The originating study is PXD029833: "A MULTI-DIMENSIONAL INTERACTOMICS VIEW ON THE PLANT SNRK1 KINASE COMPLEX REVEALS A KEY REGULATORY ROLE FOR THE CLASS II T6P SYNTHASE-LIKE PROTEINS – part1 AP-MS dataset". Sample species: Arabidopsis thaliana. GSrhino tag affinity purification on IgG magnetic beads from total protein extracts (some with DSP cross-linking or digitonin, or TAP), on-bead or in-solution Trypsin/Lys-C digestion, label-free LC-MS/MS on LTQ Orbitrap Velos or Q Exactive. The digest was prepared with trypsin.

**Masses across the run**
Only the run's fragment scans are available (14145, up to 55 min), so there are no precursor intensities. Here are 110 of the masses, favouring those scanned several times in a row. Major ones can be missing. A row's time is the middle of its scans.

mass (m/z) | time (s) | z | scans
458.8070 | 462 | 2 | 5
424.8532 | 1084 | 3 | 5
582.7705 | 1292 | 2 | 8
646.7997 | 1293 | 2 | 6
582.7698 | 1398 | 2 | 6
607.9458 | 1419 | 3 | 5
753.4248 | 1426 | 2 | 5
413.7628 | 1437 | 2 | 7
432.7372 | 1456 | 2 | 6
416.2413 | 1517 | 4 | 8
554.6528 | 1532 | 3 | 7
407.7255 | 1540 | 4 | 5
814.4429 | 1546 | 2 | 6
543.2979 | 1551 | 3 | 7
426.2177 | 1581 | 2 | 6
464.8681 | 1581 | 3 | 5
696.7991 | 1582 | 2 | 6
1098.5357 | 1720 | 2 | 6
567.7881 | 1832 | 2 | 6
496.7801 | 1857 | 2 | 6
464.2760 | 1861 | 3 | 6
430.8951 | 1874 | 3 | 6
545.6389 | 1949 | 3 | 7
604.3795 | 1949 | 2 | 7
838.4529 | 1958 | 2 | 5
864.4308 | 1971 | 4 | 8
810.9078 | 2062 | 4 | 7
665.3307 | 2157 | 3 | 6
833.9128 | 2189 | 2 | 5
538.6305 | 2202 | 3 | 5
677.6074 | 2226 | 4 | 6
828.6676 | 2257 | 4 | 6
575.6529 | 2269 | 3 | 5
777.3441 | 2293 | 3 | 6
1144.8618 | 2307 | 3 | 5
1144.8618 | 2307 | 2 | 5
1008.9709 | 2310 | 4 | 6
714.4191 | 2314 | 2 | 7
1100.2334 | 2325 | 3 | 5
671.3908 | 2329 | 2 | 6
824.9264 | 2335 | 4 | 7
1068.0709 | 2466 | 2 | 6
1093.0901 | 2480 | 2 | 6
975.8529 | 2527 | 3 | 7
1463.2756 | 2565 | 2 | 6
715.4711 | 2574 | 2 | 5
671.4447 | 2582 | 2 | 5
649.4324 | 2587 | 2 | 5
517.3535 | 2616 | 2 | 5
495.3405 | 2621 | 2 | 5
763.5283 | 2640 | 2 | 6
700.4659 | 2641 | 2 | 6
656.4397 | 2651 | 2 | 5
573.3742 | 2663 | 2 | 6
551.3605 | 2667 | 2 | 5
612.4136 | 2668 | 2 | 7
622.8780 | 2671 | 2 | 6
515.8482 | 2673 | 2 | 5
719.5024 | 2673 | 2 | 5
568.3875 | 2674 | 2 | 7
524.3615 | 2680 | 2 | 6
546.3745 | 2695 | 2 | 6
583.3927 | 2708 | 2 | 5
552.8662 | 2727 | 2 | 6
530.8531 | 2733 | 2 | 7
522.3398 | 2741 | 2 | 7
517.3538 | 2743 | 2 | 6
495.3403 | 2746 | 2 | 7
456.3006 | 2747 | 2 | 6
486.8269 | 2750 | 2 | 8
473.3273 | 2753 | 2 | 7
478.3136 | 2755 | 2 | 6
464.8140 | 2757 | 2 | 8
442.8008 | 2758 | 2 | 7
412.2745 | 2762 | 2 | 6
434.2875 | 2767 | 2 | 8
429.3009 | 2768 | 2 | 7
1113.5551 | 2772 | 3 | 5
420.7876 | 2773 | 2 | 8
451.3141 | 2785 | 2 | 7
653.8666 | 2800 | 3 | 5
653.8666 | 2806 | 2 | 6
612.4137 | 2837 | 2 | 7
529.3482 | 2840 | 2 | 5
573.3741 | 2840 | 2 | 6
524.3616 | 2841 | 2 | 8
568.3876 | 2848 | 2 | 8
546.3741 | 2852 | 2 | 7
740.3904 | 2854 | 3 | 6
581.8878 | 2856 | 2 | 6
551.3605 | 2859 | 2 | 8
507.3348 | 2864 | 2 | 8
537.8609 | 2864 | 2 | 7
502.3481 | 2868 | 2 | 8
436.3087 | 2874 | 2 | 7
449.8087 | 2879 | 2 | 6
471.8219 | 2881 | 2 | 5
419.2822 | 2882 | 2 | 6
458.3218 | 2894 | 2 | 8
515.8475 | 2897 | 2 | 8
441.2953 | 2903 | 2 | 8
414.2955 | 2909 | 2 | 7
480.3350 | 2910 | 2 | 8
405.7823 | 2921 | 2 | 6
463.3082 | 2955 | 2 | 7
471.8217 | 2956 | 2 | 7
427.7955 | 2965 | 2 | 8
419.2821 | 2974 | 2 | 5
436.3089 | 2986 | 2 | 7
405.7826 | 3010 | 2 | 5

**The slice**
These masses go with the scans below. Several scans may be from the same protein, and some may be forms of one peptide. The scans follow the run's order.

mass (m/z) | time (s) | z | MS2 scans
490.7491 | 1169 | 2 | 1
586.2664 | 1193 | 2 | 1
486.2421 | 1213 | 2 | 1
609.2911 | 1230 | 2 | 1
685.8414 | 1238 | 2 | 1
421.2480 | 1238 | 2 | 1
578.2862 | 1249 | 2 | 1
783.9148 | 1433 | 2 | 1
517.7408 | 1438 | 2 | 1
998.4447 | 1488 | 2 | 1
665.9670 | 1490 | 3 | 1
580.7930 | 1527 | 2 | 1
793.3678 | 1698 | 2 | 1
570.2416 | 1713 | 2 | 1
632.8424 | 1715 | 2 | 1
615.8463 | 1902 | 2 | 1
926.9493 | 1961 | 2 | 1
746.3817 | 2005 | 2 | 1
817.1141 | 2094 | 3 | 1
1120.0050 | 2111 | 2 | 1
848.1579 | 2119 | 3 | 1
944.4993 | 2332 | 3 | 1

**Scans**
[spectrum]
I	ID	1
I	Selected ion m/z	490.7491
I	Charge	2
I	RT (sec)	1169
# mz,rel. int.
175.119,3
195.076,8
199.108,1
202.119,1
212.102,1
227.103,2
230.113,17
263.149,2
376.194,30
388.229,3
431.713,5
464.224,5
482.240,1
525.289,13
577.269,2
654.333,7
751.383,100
Annotation: y1+ 175.119; y3+ 388.229; y4+ 525.289; y4++ 263.149; y5+ 654.333; y6+ 751.383; y6++ 376.194; b2+ 230.113; y7-NH3++ 431.713; b2-H2O+ 212.102; a2+ 202.119; prec-NH3++ 482.240; int(PE-CO) 199.108; int(PE) 227.103; int(PEHNV) 577.269
Putative IDs:
1. TQPEHNVR, 99%
Protein: GBF-interacting protein 1 N-terminal domain-containing protein (Q9LVK1)

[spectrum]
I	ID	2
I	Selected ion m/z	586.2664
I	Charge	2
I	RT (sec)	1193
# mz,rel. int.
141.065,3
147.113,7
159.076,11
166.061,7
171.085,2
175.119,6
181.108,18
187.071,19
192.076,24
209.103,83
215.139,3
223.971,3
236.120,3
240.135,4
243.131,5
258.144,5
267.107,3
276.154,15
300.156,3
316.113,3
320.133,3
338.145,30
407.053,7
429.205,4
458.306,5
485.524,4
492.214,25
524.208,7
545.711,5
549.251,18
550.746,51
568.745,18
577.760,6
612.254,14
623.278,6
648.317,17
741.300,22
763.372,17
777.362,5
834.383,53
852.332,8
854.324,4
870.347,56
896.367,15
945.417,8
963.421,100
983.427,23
Annotation: y1+ 147.113; y2+ 276.154; y5+ 549.251; y6+ 648.317; y7+ 777.362; y8+ 834.383; y9+ 963.421; y10++ 550.746; b2+ 209.103; b3+ 338.145; b5+ 524.208; b6+ 623.278; b9+ 896.367; y2-H2O+ 258.144; y9-H2O+ 945.417; b3-H2O+ 320.133; a2+ 181.108; int(EG-CO) 159.076; int(EG) 187.071; int(HE) 267.107; int(EGE) 316.113
Putative IDs:
1. AHEGEVSGEEK, 99%
Protein: hypothetical protein (AT9943_LOCUS4307, A0A7G2E2D3)

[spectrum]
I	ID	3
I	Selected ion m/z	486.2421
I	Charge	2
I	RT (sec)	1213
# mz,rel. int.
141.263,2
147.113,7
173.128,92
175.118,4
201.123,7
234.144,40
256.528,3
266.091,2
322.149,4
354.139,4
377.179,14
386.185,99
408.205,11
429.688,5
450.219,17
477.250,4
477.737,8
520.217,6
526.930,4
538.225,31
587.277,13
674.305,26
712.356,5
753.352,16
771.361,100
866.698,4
Annotation: y1+ 147.113; y2+ 234.144; y4+ 450.219; y5+ 587.277; y6+ 674.305; y7+ 771.361; y7++ 386.185; b2+ 201.123; y7-H2O+ 753.352; y7-H2O++ 377.179; a2+ 173.128; int(PSH) 322.149; int(HTD) 354.139; int(PSHTD) 538.225
Putative IDs:
1. SLPSHTDSK, 99%
Protein: Expressed protein (At2g25670, Q9SL96)

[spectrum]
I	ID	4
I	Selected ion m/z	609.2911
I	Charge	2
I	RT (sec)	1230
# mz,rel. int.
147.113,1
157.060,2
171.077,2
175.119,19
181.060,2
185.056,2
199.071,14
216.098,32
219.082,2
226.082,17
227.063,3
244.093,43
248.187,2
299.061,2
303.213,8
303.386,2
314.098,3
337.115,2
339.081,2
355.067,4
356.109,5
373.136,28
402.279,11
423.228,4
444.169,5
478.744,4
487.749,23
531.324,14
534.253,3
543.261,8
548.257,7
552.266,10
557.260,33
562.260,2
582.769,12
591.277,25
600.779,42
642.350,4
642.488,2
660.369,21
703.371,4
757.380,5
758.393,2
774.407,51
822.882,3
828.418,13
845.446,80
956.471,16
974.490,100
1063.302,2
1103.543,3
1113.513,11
Annotation: y1+ 175.119; y2+ 303.213; y3+ 402.279; y4+ 531.324; y5+ 660.369; y6+ 774.407; y7+ 845.446; y7++ 423.228; y8+ 974.490; y8++ 487.749; y9+ 1103.543; y9++ 552.266; b2+ 244.093; b3+ 373.136; b4+ 444.169; y5-H2O+ 642.350; y6-NH3+ 757.380; y7-NH3+ 828.418; y8-H2O+ 956.471; y8-H2O++ 478.744; y9-H2O++ 543.261; b2-H2O+ 226.082; b2-NH3+ 227.063; b3-NH3+ 356.109; a2+ 216.098; prec-NH3++ 600.779
Putative IDs:
1. NEEANEEVKR, 99%
Protein: Uncharacterized protein (AXX17_At4g03010, A0A178V0R0)

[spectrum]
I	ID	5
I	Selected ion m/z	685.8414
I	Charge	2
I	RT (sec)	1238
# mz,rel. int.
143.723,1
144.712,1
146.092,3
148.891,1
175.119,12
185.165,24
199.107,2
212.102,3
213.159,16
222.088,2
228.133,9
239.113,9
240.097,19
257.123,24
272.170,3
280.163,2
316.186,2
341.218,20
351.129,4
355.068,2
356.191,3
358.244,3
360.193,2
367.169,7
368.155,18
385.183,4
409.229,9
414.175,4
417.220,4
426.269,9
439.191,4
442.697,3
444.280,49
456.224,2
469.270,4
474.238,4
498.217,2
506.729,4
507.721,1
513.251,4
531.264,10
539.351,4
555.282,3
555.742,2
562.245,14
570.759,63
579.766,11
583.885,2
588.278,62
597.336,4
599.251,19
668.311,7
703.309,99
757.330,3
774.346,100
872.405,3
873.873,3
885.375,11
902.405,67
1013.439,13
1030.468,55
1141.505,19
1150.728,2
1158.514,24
Annotation: y1+ 175.119; y3+ 360.193; y4+ 417.220; y5+ 474.238; y6+ 531.264; y7+ 588.278; y8+ 703.309; y9+ 774.346; y10+ 902.405; y11+ 1030.468; y12+ 1158.514; y12++ 579.766; b2+ 213.159; b3+ 341.218; b4+ 469.270; b5+ 597.336; y9-NH3+ 757.330; y10-NH3+ 885.375; y11-NH3+ 1013.439; y12-NH3+ 1141.505; a2+ 185.165; int(VQ) 228.133; int(QQ) 257.123; int(VQQ) 356.191; int(QQQ) 385.183
Putative IDs:
1. IVQQQAN(deam)GGGGGQR, 99%
Protein: F8M12.11 protein (F8M12.11, O81618)

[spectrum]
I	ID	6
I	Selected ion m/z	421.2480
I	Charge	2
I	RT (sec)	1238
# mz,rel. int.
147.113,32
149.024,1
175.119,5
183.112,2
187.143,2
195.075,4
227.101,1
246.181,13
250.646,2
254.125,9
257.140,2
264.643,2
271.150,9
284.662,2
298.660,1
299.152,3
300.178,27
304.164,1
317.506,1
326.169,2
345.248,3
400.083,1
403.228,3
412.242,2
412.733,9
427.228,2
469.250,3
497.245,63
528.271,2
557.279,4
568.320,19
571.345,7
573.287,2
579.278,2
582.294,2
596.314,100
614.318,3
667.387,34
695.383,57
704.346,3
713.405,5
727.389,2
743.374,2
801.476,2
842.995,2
Annotation: y1+ 147.113; y2+ 246.181; y3+ 345.248; y5+ 571.345; b2+ 271.150; b4+ 497.245; b5+ 596.314; b5++ 298.660; b6+ 695.383; b2-NH3+ 254.125; a4+ 469.250; a5+ 568.320; a6+ 667.387; prec-H2O++ 412.242; prec-NH3++ 412.733; int(PE) 227.101; int(PEV) 326.169
Putative IDs:
1. NRPEVVK, 90%
Protein: Uncharacterized protein (AXX17_At4g03010, A0A178V0R0)

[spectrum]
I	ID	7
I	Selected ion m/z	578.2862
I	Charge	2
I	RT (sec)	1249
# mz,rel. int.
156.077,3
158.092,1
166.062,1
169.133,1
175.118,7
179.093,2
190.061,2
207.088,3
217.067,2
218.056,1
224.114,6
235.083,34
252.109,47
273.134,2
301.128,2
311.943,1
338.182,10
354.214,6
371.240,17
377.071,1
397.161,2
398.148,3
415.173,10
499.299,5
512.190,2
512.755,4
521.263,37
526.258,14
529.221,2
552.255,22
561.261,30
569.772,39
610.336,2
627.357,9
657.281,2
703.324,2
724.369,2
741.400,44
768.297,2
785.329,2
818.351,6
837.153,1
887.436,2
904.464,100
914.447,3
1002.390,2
Annotation: y1+ 175.118; y3+ 371.240; y4+ 499.299; y5+ 627.357; y6+ 741.400; y7+ 904.464; y8++ 521.263; b2+ 252.109; b3+ 415.173; b4+ 529.221; b6+ 785.329; y1-NH3+ 158.092; y3-NH3+ 354.214; y5-NH3+ 610.336; y6-NH3+ 724.369; y7-NH3+ 887.436; y8-NH3++ 512.755; b2-NH3+ 235.083; b3-H2O+ 397.161; b3-NH3+ 398.148; b4-NH3+ 512.190; a2+ 224.114; prec-NH3++ 569.772; int(HY-CO) 273.134; int(HY) 301.128
Putative IDs:
1. NHYNQQPVR, 99%
Protein: Expressed protein (At2g25670, Q9SL96)

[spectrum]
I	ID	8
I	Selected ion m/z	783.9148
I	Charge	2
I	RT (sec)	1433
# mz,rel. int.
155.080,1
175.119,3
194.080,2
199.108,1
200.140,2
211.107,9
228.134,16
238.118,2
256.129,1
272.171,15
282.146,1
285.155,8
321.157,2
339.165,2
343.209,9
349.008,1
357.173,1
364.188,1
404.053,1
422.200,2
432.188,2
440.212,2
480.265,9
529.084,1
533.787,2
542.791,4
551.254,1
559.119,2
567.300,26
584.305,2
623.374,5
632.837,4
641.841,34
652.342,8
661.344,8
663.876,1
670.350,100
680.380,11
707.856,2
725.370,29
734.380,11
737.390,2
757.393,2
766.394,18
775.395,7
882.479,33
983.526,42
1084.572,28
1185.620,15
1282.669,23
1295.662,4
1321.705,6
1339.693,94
Annotation: y1+ 175.119; y2+ 272.171; y3+ 343.209; y4+ 480.265; y5+ 567.300; y6+ 680.380; y8+ 882.479; y9+ 983.526; y10+ 1084.572; y10++ 542.791; y11+ 1185.620; y12+ 1282.669; y12++ 641.841; y13+ 1339.693; y13++ 670.350; y14++ 734.380; b2+ 228.134; b3+ 285.155; b6+ 584.305; b13+ 1295.662; y10-H2O++ 533.787; y12-H2O++ 632.837; y13-H2O++ 661.344; y14-H2O++ 725.370; b2-NH3+ 211.107; a2+ 200.140; prec-NH3++ 775.395; int(GP) 155.080; int(PT) 199.108; int(GPT-H2O) 238.118; int(GPT) 256.129
Putative IDs:
1. VQGPTTTTTISHAPR, 99%
Protein: Ethylene-responsive transcription factor ERF113 (ERF113, Q9LYU3)

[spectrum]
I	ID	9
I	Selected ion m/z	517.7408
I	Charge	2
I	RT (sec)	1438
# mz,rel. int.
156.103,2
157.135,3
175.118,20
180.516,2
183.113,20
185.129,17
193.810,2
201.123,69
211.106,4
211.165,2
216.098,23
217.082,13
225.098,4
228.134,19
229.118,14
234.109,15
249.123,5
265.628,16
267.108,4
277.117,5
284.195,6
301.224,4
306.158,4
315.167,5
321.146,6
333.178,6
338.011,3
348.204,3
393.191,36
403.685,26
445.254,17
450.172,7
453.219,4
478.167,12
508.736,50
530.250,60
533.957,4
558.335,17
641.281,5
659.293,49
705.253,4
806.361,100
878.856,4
Annotation: y1+ 175.118; y2+ 306.158; y3+ 393.191; y4+ 530.250; y4++ 265.628; y5+ 659.293; y6+ 806.361; y6++ 403.685; y7++ 453.219; b2+ 229.118; y5-H2O+ 641.281; y5-H2O++ 321.146; b2-H2O+ 211.106; a2+ 201.123; prec-H2O++ 508.736; int(HS) 225.098; int(FE-CO) 249.123; int(EH) 267.108; int(FE) 277.117
Putative IDs:
1. EVFEHSMR, 99%
Protein: Uncharacterized protein (AXX17_At4g03010, A0A178V0R0)

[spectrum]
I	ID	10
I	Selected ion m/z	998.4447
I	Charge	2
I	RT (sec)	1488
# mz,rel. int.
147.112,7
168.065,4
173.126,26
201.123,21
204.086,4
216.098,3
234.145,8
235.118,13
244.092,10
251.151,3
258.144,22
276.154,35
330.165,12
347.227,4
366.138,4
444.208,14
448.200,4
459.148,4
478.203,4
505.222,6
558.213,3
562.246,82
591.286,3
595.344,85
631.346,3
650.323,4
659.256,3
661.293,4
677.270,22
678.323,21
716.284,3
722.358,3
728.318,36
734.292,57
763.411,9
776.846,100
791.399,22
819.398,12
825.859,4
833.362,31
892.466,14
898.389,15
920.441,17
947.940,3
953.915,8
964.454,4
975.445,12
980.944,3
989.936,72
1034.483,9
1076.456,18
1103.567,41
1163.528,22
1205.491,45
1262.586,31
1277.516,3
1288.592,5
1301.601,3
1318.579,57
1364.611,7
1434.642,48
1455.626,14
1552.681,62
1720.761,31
Annotation: y1+ 147.112; y2+ 276.154; y4+ 448.200; y5+ 505.222; y6+ 562.246; y7+ 677.270; y8+ 734.292; y9+ 833.362; y11+ 1076.456; y12+ 1205.491; y13+ 1318.579; y14+ 1455.626; y14++ 728.318; y15+ 1552.681; y15++ 776.846; y17++ 898.389; b2+ 201.123; b3+ 330.165; b4+ 444.208; b6+ 678.323; b7+ 791.399; b8+ 920.441; b9+ 1034.483; b10+ 1163.528; b11+ 1262.586; b13+ 1434.642; y2-H2O+ 258.144; y7-H2O+ 659.256; y8-H2O+ 716.284; b6-NH3+ 661.293; b12-H2O+ 1301.601; a2+ 173.126; a6+ 650.323; a7+ 763.411; prec-NH3++ 989.936; int(EN-CO) 216.098; int(PH) 235.118; int(EN) 244.092; int(HL) 251.151; int(ENPH) 478.203; int(PHLEN) 591.286
Putative IDs:
1. TVENPHLENEVGN(deam)GGGDEK, 99%
Protein: Splicing factor, CC1-like protein (At2g16940, F4ILE1)

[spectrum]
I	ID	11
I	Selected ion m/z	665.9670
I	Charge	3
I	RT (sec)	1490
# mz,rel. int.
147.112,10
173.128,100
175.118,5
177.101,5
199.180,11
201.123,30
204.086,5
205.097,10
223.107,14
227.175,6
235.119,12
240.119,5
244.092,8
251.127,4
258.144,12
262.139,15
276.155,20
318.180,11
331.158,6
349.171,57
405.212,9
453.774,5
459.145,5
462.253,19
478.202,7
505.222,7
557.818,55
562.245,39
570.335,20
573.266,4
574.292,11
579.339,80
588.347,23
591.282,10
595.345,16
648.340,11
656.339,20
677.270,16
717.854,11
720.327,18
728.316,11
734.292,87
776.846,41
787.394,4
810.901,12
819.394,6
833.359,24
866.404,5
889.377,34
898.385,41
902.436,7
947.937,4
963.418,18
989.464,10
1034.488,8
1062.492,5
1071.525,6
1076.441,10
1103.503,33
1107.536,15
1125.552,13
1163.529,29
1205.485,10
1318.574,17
Same neutral mass as scan 10, at another charge and at about the same time. Recurring here: scan 10's y8+, y9+, y11+, y12+, y13+, y14++, y15++ and y17++.
Annotation: y1+ 147.112; y2+ 276.155; y5+ 505.222; y6+ 562.245; y7+ 677.270; y8+ 734.292; y9+ 833.359; y11+ 1076.441; y12+ 1205.485; y13+ 1318.574; y14++ 728.316; y15++ 776.846; y17++ 898.385; b2+ 201.123; b9+ 1034.488; b10+ 1163.529; y2-H2O+ 258.144; y17-H2O++ 889.377; b8-H2O+ 902.436; b10-H2O++ 573.266; a2+ 173.128; int(PH) 235.119; int(EN) 244.092; int(ENPH) 478.202; int(PHLEN) 591.282; int(PHLENE) 720.327
Putative IDs:
1. TVENPHLENEVGN(deam)GGGDEK, 99%
Protein: Splicing factor, CC1-like protein (At2g16940, F4ILE1)

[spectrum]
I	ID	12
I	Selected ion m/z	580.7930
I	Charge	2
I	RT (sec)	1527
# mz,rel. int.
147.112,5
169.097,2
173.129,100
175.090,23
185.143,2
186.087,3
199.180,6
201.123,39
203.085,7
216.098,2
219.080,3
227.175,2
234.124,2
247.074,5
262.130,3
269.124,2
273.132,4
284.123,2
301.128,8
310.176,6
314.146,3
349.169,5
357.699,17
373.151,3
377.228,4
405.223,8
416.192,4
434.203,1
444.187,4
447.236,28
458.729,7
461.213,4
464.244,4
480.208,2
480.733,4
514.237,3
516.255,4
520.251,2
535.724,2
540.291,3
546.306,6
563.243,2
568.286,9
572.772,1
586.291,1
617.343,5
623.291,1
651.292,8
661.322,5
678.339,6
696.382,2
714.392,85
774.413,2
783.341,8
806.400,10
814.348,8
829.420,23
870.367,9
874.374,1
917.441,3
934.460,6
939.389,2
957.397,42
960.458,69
Annotation: y1+ 147.112; y2+ 310.176; y3+ 447.236; y4+ 546.306; y5+ 617.343; y6+ 714.392; y6++ 357.699; y7+ 829.420; y8+ 960.458; y8++ 480.733; b2+ 201.123; a2+ 173.129; int(PA) 169.097; int(MD-CO) 219.080; int(MD) 247.074; int(HY-CO) 273.132; int(DPA) 284.123; int(HY) 301.128; int(PAVH) 405.223; int(PAVHY) 568.286
Putative IDs:
1. TVMDPAVHYK, 99%
Protein: Fcf2 pre-rRNA processing protein (At5g30495, F4KCY1)

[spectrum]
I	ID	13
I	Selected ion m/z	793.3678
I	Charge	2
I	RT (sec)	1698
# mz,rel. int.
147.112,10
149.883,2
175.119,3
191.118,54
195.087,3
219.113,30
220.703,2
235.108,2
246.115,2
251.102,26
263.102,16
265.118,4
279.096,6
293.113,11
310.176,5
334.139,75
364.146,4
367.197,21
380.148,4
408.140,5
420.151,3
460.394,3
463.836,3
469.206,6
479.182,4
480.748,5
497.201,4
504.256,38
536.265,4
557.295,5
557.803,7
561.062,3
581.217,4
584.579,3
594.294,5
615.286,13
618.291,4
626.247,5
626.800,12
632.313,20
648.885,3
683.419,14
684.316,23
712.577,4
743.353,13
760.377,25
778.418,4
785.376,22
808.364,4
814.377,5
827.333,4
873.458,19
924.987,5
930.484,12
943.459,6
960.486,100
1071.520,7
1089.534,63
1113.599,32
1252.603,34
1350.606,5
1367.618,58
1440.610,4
Annotation: y1+ 147.112; y2+ 310.176; y3+ 367.197; y4+ 504.256; y5+ 632.313; y6+ 760.377; y7+ 873.458; y8+ 960.486; y8++ 480.748; y9+ 1089.534; y10+ 1252.603; y10++ 626.800; y11+ 1367.618; y11++ 684.316; b2+ 219.113; b3+ 334.139; b4+ 497.201; b5+ 626.247; y5-NH3+ 615.286; y6-NH3+ 743.353; y8-NH3+ 943.459; y9-H2O+ 1071.520; y9-H2O++ 536.265; y10-NH3++ 618.291; y11-NH3+ 1350.606; a2+ 191.118; a4+ 469.206; int(HG) 195.087; int(FD-CO) 235.108; int(DY-CO) 251.102; int(FD) 263.102; int(YE-CO) 265.118; int(DY) 279.096; int(YE) 293.113; int(YES) 380.148; int(DYE) 408.140
Putative IDs:
1. AFDYESLQQHGYK, 99%
Protein: Uncharacterized protein (AN1_LOCUS17275, A0A654FLZ1)

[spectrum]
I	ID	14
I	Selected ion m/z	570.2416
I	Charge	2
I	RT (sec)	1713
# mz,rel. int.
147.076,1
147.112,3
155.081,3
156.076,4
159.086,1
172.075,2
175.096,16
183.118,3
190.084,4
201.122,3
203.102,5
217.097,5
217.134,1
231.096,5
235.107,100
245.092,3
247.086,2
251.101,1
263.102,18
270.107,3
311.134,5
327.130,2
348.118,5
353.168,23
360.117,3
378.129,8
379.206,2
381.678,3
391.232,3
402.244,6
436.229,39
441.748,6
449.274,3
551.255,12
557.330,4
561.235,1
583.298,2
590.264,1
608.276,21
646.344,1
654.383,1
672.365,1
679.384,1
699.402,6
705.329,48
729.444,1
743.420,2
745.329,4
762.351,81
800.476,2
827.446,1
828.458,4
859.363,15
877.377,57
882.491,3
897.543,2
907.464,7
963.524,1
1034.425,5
Annotation: y3+ 379.206; y4+ 436.229; y5+ 551.255; y6+ 608.276; y7+ 705.329; y7++ 353.168; y8+ 762.351; y8++ 381.678; y9+ 877.377; b2+ 263.102; b3+ 378.129; y6-H2O+ 590.264; y8-NH3+ 745.329; y9-H2O+ 859.363; b2-H2O+ 245.092; b3-H2O+ 360.117; a2+ 235.107; prec-H2O++ 561.235; int(GP) 155.081; int(DGP) 270.107; int(DGPG) 327.130
Putative IDs:
1. DFDGPGDGGFR, 99%
Protein: Flowering time control protein FCA (C24_LOCUS18204, A0A5S9XUY3)

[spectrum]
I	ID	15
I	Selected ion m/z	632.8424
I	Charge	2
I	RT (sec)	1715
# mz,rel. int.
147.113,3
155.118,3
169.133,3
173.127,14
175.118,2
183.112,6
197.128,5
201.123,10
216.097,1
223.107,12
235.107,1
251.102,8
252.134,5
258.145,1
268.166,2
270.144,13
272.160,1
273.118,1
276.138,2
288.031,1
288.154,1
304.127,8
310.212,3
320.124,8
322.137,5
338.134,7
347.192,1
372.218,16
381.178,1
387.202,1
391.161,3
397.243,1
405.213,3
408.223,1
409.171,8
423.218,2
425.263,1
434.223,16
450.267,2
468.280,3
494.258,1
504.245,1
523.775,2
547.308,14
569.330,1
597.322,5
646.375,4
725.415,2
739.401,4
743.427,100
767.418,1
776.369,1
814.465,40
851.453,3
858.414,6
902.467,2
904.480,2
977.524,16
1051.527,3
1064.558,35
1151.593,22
Annotation: y1+ 147.113; y3+ 347.192; y4+ 434.223; y5+ 547.308; y6+ 646.375; y7+ 743.427; y7++ 372.218; y8+ 814.465; y9+ 977.524; y10+ 1064.558; y11+ 1151.593; b2+ 201.123; b3+ 288.154; y2-H2O+ 258.145; y7-H2O+ 725.415; y10-H2O++ 523.775; b2-H2O+ 183.112; b3-H2O+ 270.144; b5-H2O+ 504.245; a2+ 173.127; int(PV-CO) 169.133; int(PV) 197.128; int(SY-CO) 223.107; int(YA) 235.107; int(SY) 251.102; int(APV) 268.166; int(ISA) 272.160; int(SYA-H2O) 304.127; int(PVI) 310.212; int(SSY-H2O) 320.124; int(SYA) 322.137; int(SSY) 338.134; int(PVIS) 397.243; int(SSYA) 409.171; int(PVISA) 468.280; int(PVISAE) 597.322
Putative IDs:
1. LSSYAPVISAEK, 99%
Protein: Tubulin alpha-2 chain (TUBA2, B9DGT7) (or a close relative)

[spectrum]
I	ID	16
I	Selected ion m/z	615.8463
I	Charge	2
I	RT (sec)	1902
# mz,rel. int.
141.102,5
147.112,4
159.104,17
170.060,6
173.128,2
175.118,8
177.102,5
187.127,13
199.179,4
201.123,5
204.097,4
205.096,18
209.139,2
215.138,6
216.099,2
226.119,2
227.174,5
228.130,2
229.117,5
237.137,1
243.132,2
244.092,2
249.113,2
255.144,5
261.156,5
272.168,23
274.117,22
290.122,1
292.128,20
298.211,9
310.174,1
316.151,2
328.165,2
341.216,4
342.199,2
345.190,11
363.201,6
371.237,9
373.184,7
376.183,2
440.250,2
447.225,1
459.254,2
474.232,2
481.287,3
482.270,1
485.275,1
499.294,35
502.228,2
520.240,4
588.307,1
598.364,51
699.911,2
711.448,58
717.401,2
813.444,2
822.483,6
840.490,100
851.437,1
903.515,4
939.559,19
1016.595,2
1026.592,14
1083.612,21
Annotation: y1+ 175.118; y2+ 272.168; y3+ 371.237; y4+ 499.294; y5+ 598.364; y6+ 711.448; y7+ 840.490; y8+ 939.559; y9+ 1026.592; y10+ 1083.612; b2+ 205.096; b3+ 292.128; b5+ 520.240; y2-NH3+ 255.144; y4-H2O+ 481.287; y4-NH3+ 482.270; y7-H2O+ 822.483; b3-H2O+ 274.117; b4-H2O+ 373.184; b5-H2O+ 502.228; a2+ 177.102; int(VE-CO) 201.123; int(EL-CO) 215.138; int(VE) 229.117; int(EL) 243.132; int(SVE) 316.151; int(LVQ) 341.216; int(VEL) 342.199
Putative IDs:
1. FGSVELVQVPR, 99%
Protein: Splicing factor, CC1-like protein (At2g16940, F4ILE1)

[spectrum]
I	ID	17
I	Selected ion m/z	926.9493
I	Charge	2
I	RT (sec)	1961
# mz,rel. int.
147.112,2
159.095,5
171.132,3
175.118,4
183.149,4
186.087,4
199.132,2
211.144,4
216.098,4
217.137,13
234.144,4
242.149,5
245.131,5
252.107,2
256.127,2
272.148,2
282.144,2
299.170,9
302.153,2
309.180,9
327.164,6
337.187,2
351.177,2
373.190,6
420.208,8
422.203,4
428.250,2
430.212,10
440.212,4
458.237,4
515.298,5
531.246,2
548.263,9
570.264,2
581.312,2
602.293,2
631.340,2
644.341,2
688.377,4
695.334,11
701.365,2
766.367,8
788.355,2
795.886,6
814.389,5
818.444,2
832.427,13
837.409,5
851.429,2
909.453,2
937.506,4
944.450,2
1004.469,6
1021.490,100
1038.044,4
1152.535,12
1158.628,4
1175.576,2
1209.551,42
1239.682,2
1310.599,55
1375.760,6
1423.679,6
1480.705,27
Annotation: y1+ 147.112; y2+ 234.144; y4+ 420.208; y5+ 548.263; y6+ 695.334; y7+ 766.367; y8+ 837.409; y10+ 1021.490; y11+ 1152.535; y12+ 1209.551; y13+ 1310.599; y14+ 1423.679; y15+ 1480.705; b2+ 245.131; b3+ 373.190; b4+ 430.212; b6+ 644.341; b7+ 701.365; y10-NH3+ 1004.469; y16-H2O++ 795.886; b8-H2O+ 814.389; a2+ 217.137; int(QG) 186.087; int(LQ) 242.149; int(PSA) 256.127; int(LQG) 299.170; int(PSAA) 327.164; int(PSAAFQ) 602.293
Putative IDs:
1. MLQGLTGMPSAAFQGESK, 99%
Protein: Uncharacterized protein (AXX17_At4g03010, A0A178V0R0)

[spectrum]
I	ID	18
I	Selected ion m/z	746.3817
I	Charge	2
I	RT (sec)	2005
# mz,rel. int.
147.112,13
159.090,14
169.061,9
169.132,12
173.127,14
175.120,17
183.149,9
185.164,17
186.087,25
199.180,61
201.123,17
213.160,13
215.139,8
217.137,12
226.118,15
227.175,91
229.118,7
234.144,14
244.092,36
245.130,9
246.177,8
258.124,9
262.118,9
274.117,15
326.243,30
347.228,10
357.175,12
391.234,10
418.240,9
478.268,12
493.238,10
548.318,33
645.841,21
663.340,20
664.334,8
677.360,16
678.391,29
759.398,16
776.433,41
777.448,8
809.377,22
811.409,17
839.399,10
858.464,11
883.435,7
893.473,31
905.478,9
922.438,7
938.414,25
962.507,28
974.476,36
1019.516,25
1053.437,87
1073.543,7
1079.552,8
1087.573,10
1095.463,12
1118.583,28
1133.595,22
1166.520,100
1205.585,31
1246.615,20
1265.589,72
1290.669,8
Annotation: y1+ 147.112; y2+ 234.144; y3+ 347.228; y4+ 478.268; y8+ 938.414; y9+ 1053.437; y10+ 1166.520; y11+ 1265.589; b2+ 227.175; b3+ 326.243; a2+ 199.180
Putative IDs:
1. LLVLDESDEMLSK, 99%
Protein: DEAD-box ATP-dependent RNA helicase 34 (RH34, Q9C8J1)

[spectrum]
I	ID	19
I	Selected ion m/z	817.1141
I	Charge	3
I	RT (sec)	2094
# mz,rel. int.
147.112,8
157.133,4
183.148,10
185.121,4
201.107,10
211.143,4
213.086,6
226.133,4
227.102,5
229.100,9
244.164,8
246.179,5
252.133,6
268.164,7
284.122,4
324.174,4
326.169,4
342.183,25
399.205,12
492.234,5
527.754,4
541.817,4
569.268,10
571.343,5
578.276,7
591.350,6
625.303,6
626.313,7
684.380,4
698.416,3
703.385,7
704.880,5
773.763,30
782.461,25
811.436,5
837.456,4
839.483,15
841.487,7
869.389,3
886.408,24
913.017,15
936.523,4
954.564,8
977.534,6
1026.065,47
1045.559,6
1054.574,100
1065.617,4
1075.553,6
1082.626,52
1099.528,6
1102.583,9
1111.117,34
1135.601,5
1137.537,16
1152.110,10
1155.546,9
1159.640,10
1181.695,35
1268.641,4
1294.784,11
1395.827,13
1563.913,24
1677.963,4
Relative to scan 6, this peptide measures about 1607.84 Da heavier. Shared peaks include that scan's y1+, y2+ and y5+. Shifted by that mass, divided by the ion's charge: that scan's b5++ to 1102.583 (b21++ here).
Annotation: y1+ 147.112; y2+ 246.179; y5+ 571.343; y7+ 841.487; y8+ 954.564; y10+ 1082.626; y10++ 541.817; y11+ 1181.695; y11++ 591.350; y12+ 1294.784; y13+ 1395.827; y13++ 698.416; y15+ 1563.913; y15++ 782.461; y16+ 1677.963; y16++ 839.483; y17++ 913.017; y18++ 977.534; y19++ 1026.065; y20++ 1054.574; y20+++ 703.385; y21++ 1111.117; y22++ 1159.640; b2+ 229.100; b3+ 342.183; b4+ 399.205; b6+ 625.303; b8+ 886.408; b11+ 1155.546; b12+ 1268.641; b21++ 1102.583; b22++ 1152.110; b3-H2O+ 324.174; b8-NH3+ 869.389; b11-H2O+ 1137.537; a2+ 201.107; prec-NH3+++ 811.436; int(PI-CO) 183.148; int(PI) 211.143; int(PE) 227.102; int(PIG) 268.164; int(GPE) 284.122; int(PEV) 326.169
Putative IDs:
1. MPIGPEFNPATIVGALNRPEVVK, 99%
Protein: Uncharacterized protein (AXX17_At4g03010, A0A178V0R0)

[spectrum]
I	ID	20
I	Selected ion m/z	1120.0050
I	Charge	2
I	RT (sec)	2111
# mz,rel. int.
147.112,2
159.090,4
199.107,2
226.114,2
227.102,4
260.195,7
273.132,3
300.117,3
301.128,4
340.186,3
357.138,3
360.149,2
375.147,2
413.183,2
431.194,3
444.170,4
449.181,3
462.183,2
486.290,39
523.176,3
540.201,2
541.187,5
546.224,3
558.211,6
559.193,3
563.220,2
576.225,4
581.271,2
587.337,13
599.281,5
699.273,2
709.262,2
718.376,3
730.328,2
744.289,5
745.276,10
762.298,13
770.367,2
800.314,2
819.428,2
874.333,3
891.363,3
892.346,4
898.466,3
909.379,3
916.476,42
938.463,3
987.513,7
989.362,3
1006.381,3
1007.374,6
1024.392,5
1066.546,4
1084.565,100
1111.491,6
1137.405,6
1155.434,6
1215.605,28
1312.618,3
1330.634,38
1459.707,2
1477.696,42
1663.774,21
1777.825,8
Annotation: y1+ 147.112; y2+ 260.195; y4+ 486.290; y5+ 587.337; y6+ 718.376; y7+ 819.428; y8+ 916.476; y9+ 987.513; y10+ 1084.565; y11+ 1215.605; y12+ 1330.634; y13+ 1477.696; y14+ 1663.774; y15+ 1777.825; b4+ 375.147; b5+ 462.183; b6+ 576.225; b7+ 762.298; b8+ 909.379; b9+ 1024.392; b10+ 1155.434; y8-H2O+ 898.466; y10-H2O+ 1066.546; y12-H2O+ 1312.618; b3-H2O+ 300.117; b4-H2O+ 357.138; b5-H2O+ 444.170; b6-H2O+ 558.211; b6-NH3+ 559.193; b7-H2O+ 744.289; b7-NH3+ 745.276; b8-H2O+ 891.363; b8-NH3+ 892.346; b9-H2O+ 1006.381; b9-NH3+ 1007.374; prec-NH3++ 1111.491; int(PT) 199.107; int(PE) 227.102; int(NW-CO) 273.132; int(NW) 301.128; int(PEL) 340.186; int(TGSN) 360.149; int(PTMT) 431.194; int(WFD) 449.181; int(NWFD) 563.220; int(PAPTMT) 599.281; imm W 159.090
Putative IDs:
1. DTTGSNWFDMPAPTMTPELK, 99%
Protein: Fcf2 pre-rRNA processing protein (At5g30495, F4KCY1)

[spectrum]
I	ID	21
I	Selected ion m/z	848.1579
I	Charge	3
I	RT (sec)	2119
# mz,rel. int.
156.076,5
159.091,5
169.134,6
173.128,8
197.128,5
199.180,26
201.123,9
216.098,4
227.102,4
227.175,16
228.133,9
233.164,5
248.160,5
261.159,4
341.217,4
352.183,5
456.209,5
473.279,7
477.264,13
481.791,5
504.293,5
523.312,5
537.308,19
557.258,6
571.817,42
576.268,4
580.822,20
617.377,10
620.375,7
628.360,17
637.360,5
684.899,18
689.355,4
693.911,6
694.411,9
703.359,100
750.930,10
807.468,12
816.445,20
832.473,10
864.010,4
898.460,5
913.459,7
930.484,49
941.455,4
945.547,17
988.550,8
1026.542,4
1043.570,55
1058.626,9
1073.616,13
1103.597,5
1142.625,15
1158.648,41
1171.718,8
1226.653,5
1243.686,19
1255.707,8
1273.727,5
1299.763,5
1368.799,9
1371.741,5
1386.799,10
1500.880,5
Annotation: y2+ 248.160; y4+ 477.264; y6+ 703.359; y6++ 352.183; y7+ 816.445; y8+ 930.484; y9+ 1043.570; y11+ 1243.686; y12+ 1371.741; y21++ 1158.648; b2+ 227.175; b10+ 1058.626; b11+ 1171.718; b12+ 1299.763; b13+ 1386.799; b13++ 693.911; b16++ 864.010; y8-NH3+ 913.459; y9-NH3+ 1026.542; y11-NH3+ 1226.653; b13-H2O+ 1368.799; b13-H2O++ 684.899; a2+ 199.180; int(PV-CO) 169.134; int(IS-CO) 173.128; int(PV) 197.128; int(IS) 201.123; int(SQ) 216.098; int(PE) 227.102; int(LN) 228.133; int(ILN) 341.217; int(PETQ) 456.209; int(PVGIH) 504.293; int(PETQT) 557.258; int(PVGIHI) 617.377; b13++ 13C 694.411
Putative IDs:
1. ILPVGIHISQLQSILNLPETQTK, 99%
Protein: Alpha,alpha-trehalose-phosphate synthase [UDP-forming] 5 (TPS5, O23617)

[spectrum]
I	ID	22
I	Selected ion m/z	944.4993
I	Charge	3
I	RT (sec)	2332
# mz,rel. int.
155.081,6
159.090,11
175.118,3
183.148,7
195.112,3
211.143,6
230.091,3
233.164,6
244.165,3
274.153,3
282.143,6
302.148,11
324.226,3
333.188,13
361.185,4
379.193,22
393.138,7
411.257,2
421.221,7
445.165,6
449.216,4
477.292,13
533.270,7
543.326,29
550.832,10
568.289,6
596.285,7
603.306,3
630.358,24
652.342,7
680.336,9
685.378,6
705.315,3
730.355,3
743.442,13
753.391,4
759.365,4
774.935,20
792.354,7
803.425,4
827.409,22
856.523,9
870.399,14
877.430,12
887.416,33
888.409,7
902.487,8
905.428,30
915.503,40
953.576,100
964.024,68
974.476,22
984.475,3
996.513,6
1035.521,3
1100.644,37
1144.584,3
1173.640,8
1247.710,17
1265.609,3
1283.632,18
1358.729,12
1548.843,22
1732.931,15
Annotation: y2+ 333.188; y4+ 543.326; y5+ 630.358; y6+ 743.442; y7+ 856.523; y8+ 953.576; y8++ 477.292; y9+ 1100.644; y9++ 550.832; y10+ 1247.710; y13+ 1548.843; y13++ 774.935; y15+ 1732.931; y16++ 915.503; y17++ 964.024; b7+ 705.315; b8+ 792.354; b9+ 905.428; b13+ 1283.632; b9-H2O+ 887.416; b9-NH3+ 888.409; b10-H2O+ 984.475; b13-H2O+ 1265.609; a2+ 233.164; int(PG) 155.081; int(LP-CO) 183.148; int(PP) 195.112; int(LP) 211.143; int(PPS) 282.143; int(PGF) 302.148; int(PLL) 324.226; int(PPPS) 379.193; int(PLLS) 411.257; int(PGFF) 449.216; int(PPPSPG) 533.270; int(PGFFF) 596.285; imm W 159.090
Putative IDs:
1. FLGGSNESLPPPSPGFFFPLLSPLWK, 99%
Protein: VQ domain-containing protein (At5g46780, A0A178UU33)

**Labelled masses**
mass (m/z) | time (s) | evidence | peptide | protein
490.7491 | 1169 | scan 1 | TQPEHNVR | GBF-interacting protein 1 N-terminal domain-containing protein (Q9LVK1)
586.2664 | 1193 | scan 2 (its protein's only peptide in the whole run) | AHEGEVSGEEK | hypothetical protein (A0A7G2E2D3) (rests on one peptide)
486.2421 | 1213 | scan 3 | SLPSHTDSK | Expressed protein (Q9SL96)
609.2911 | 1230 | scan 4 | NEEANEEVKR | Uncharacterized protein (A0A178V0R0)
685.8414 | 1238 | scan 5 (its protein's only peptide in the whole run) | IVQQQAN(deam)GGGGGQR | F8M12.11 (rests on one peptide)
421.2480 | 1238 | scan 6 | NRPEVVK | Uncharacterized protein (A0A178V0R0)
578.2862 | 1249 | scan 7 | NHYNQQPVR | Expressed protein (Q9SL96)
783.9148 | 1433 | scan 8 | VQGPTTTTTISHAPR | ERF113
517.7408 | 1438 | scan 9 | EVFEHSMR | Uncharacterized protein (A0A178V0R0)
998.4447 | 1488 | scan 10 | TVENPHLENEVGN(deam)GGGDEK | Splicing factor, CC1-like protein (F4ILE1)
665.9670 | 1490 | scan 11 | TVENPHLENEVGN(deam)GGGDEK | Splicing factor, CC1-like protein (F4ILE1)
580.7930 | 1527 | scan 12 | TVMDPAVHYK | Fcf2 pre-rRNA processing protein (F4KCY1)
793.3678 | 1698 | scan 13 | AFDYESLQQHGYK | Uncharacterized protein (A0A654FLZ1)
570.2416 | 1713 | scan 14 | DFDGPGDGGFR | Flowering time control protein FCA (A0A5S9XUY3)
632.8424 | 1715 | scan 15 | LSSYAPVISAEK | TUBA2 (or a close relative)
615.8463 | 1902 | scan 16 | FGSVELVQVPR | Splicing factor, CC1-like protein (F4ILE1)
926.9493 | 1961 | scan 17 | MLQGLTGMPSAAFQGESK | Uncharacterized protein (A0A178V0R0)
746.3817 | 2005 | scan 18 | LLVLDESDEMLSK | RH34
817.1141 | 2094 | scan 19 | MPIGPEFNPATIVGALNRPEVVK | Uncharacterized protein (A0A178V0R0)
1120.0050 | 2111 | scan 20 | DTTGSNWFDMPAPTMTPELK | Fcf2 pre-rRNA processing protein (F4KCY1)
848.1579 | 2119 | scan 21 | ILPVGIHISQLQSILNLPETQTK | TPS5
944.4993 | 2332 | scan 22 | FLGGSNESLPPPSPGFFFPLLSPLWK | VQ domain-containing protein (A0A178UU33)

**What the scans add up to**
- Scans 3 and 7: 2 peptides of Expressed protein (At2g25670, Q9SL96). These scans cover residues 94-102 and 310-318 of its 318 residues.
- Scans 4, 6, 9, 17 and 19: 5 peptides of Uncharacterized protein (AXX17_At4g03010, A0A178V0R0). These scans cover residues 119-136, 479-488 and 771-801 of its 855 residues.
- Scans 10, 11 and 16: 2 peptides of Splicing factor, CC1-like protein (At2g16940, F4ILE1). These scans cover residues 12-30 and 357-367 of its 610 residues.
- Scans 12 and 20: 2 peptides of Fcf2 pre-rRNA processing protein (At5g30495, F4KCY1). These scans cover residues 72-91 and 101-110 of its 196 residues.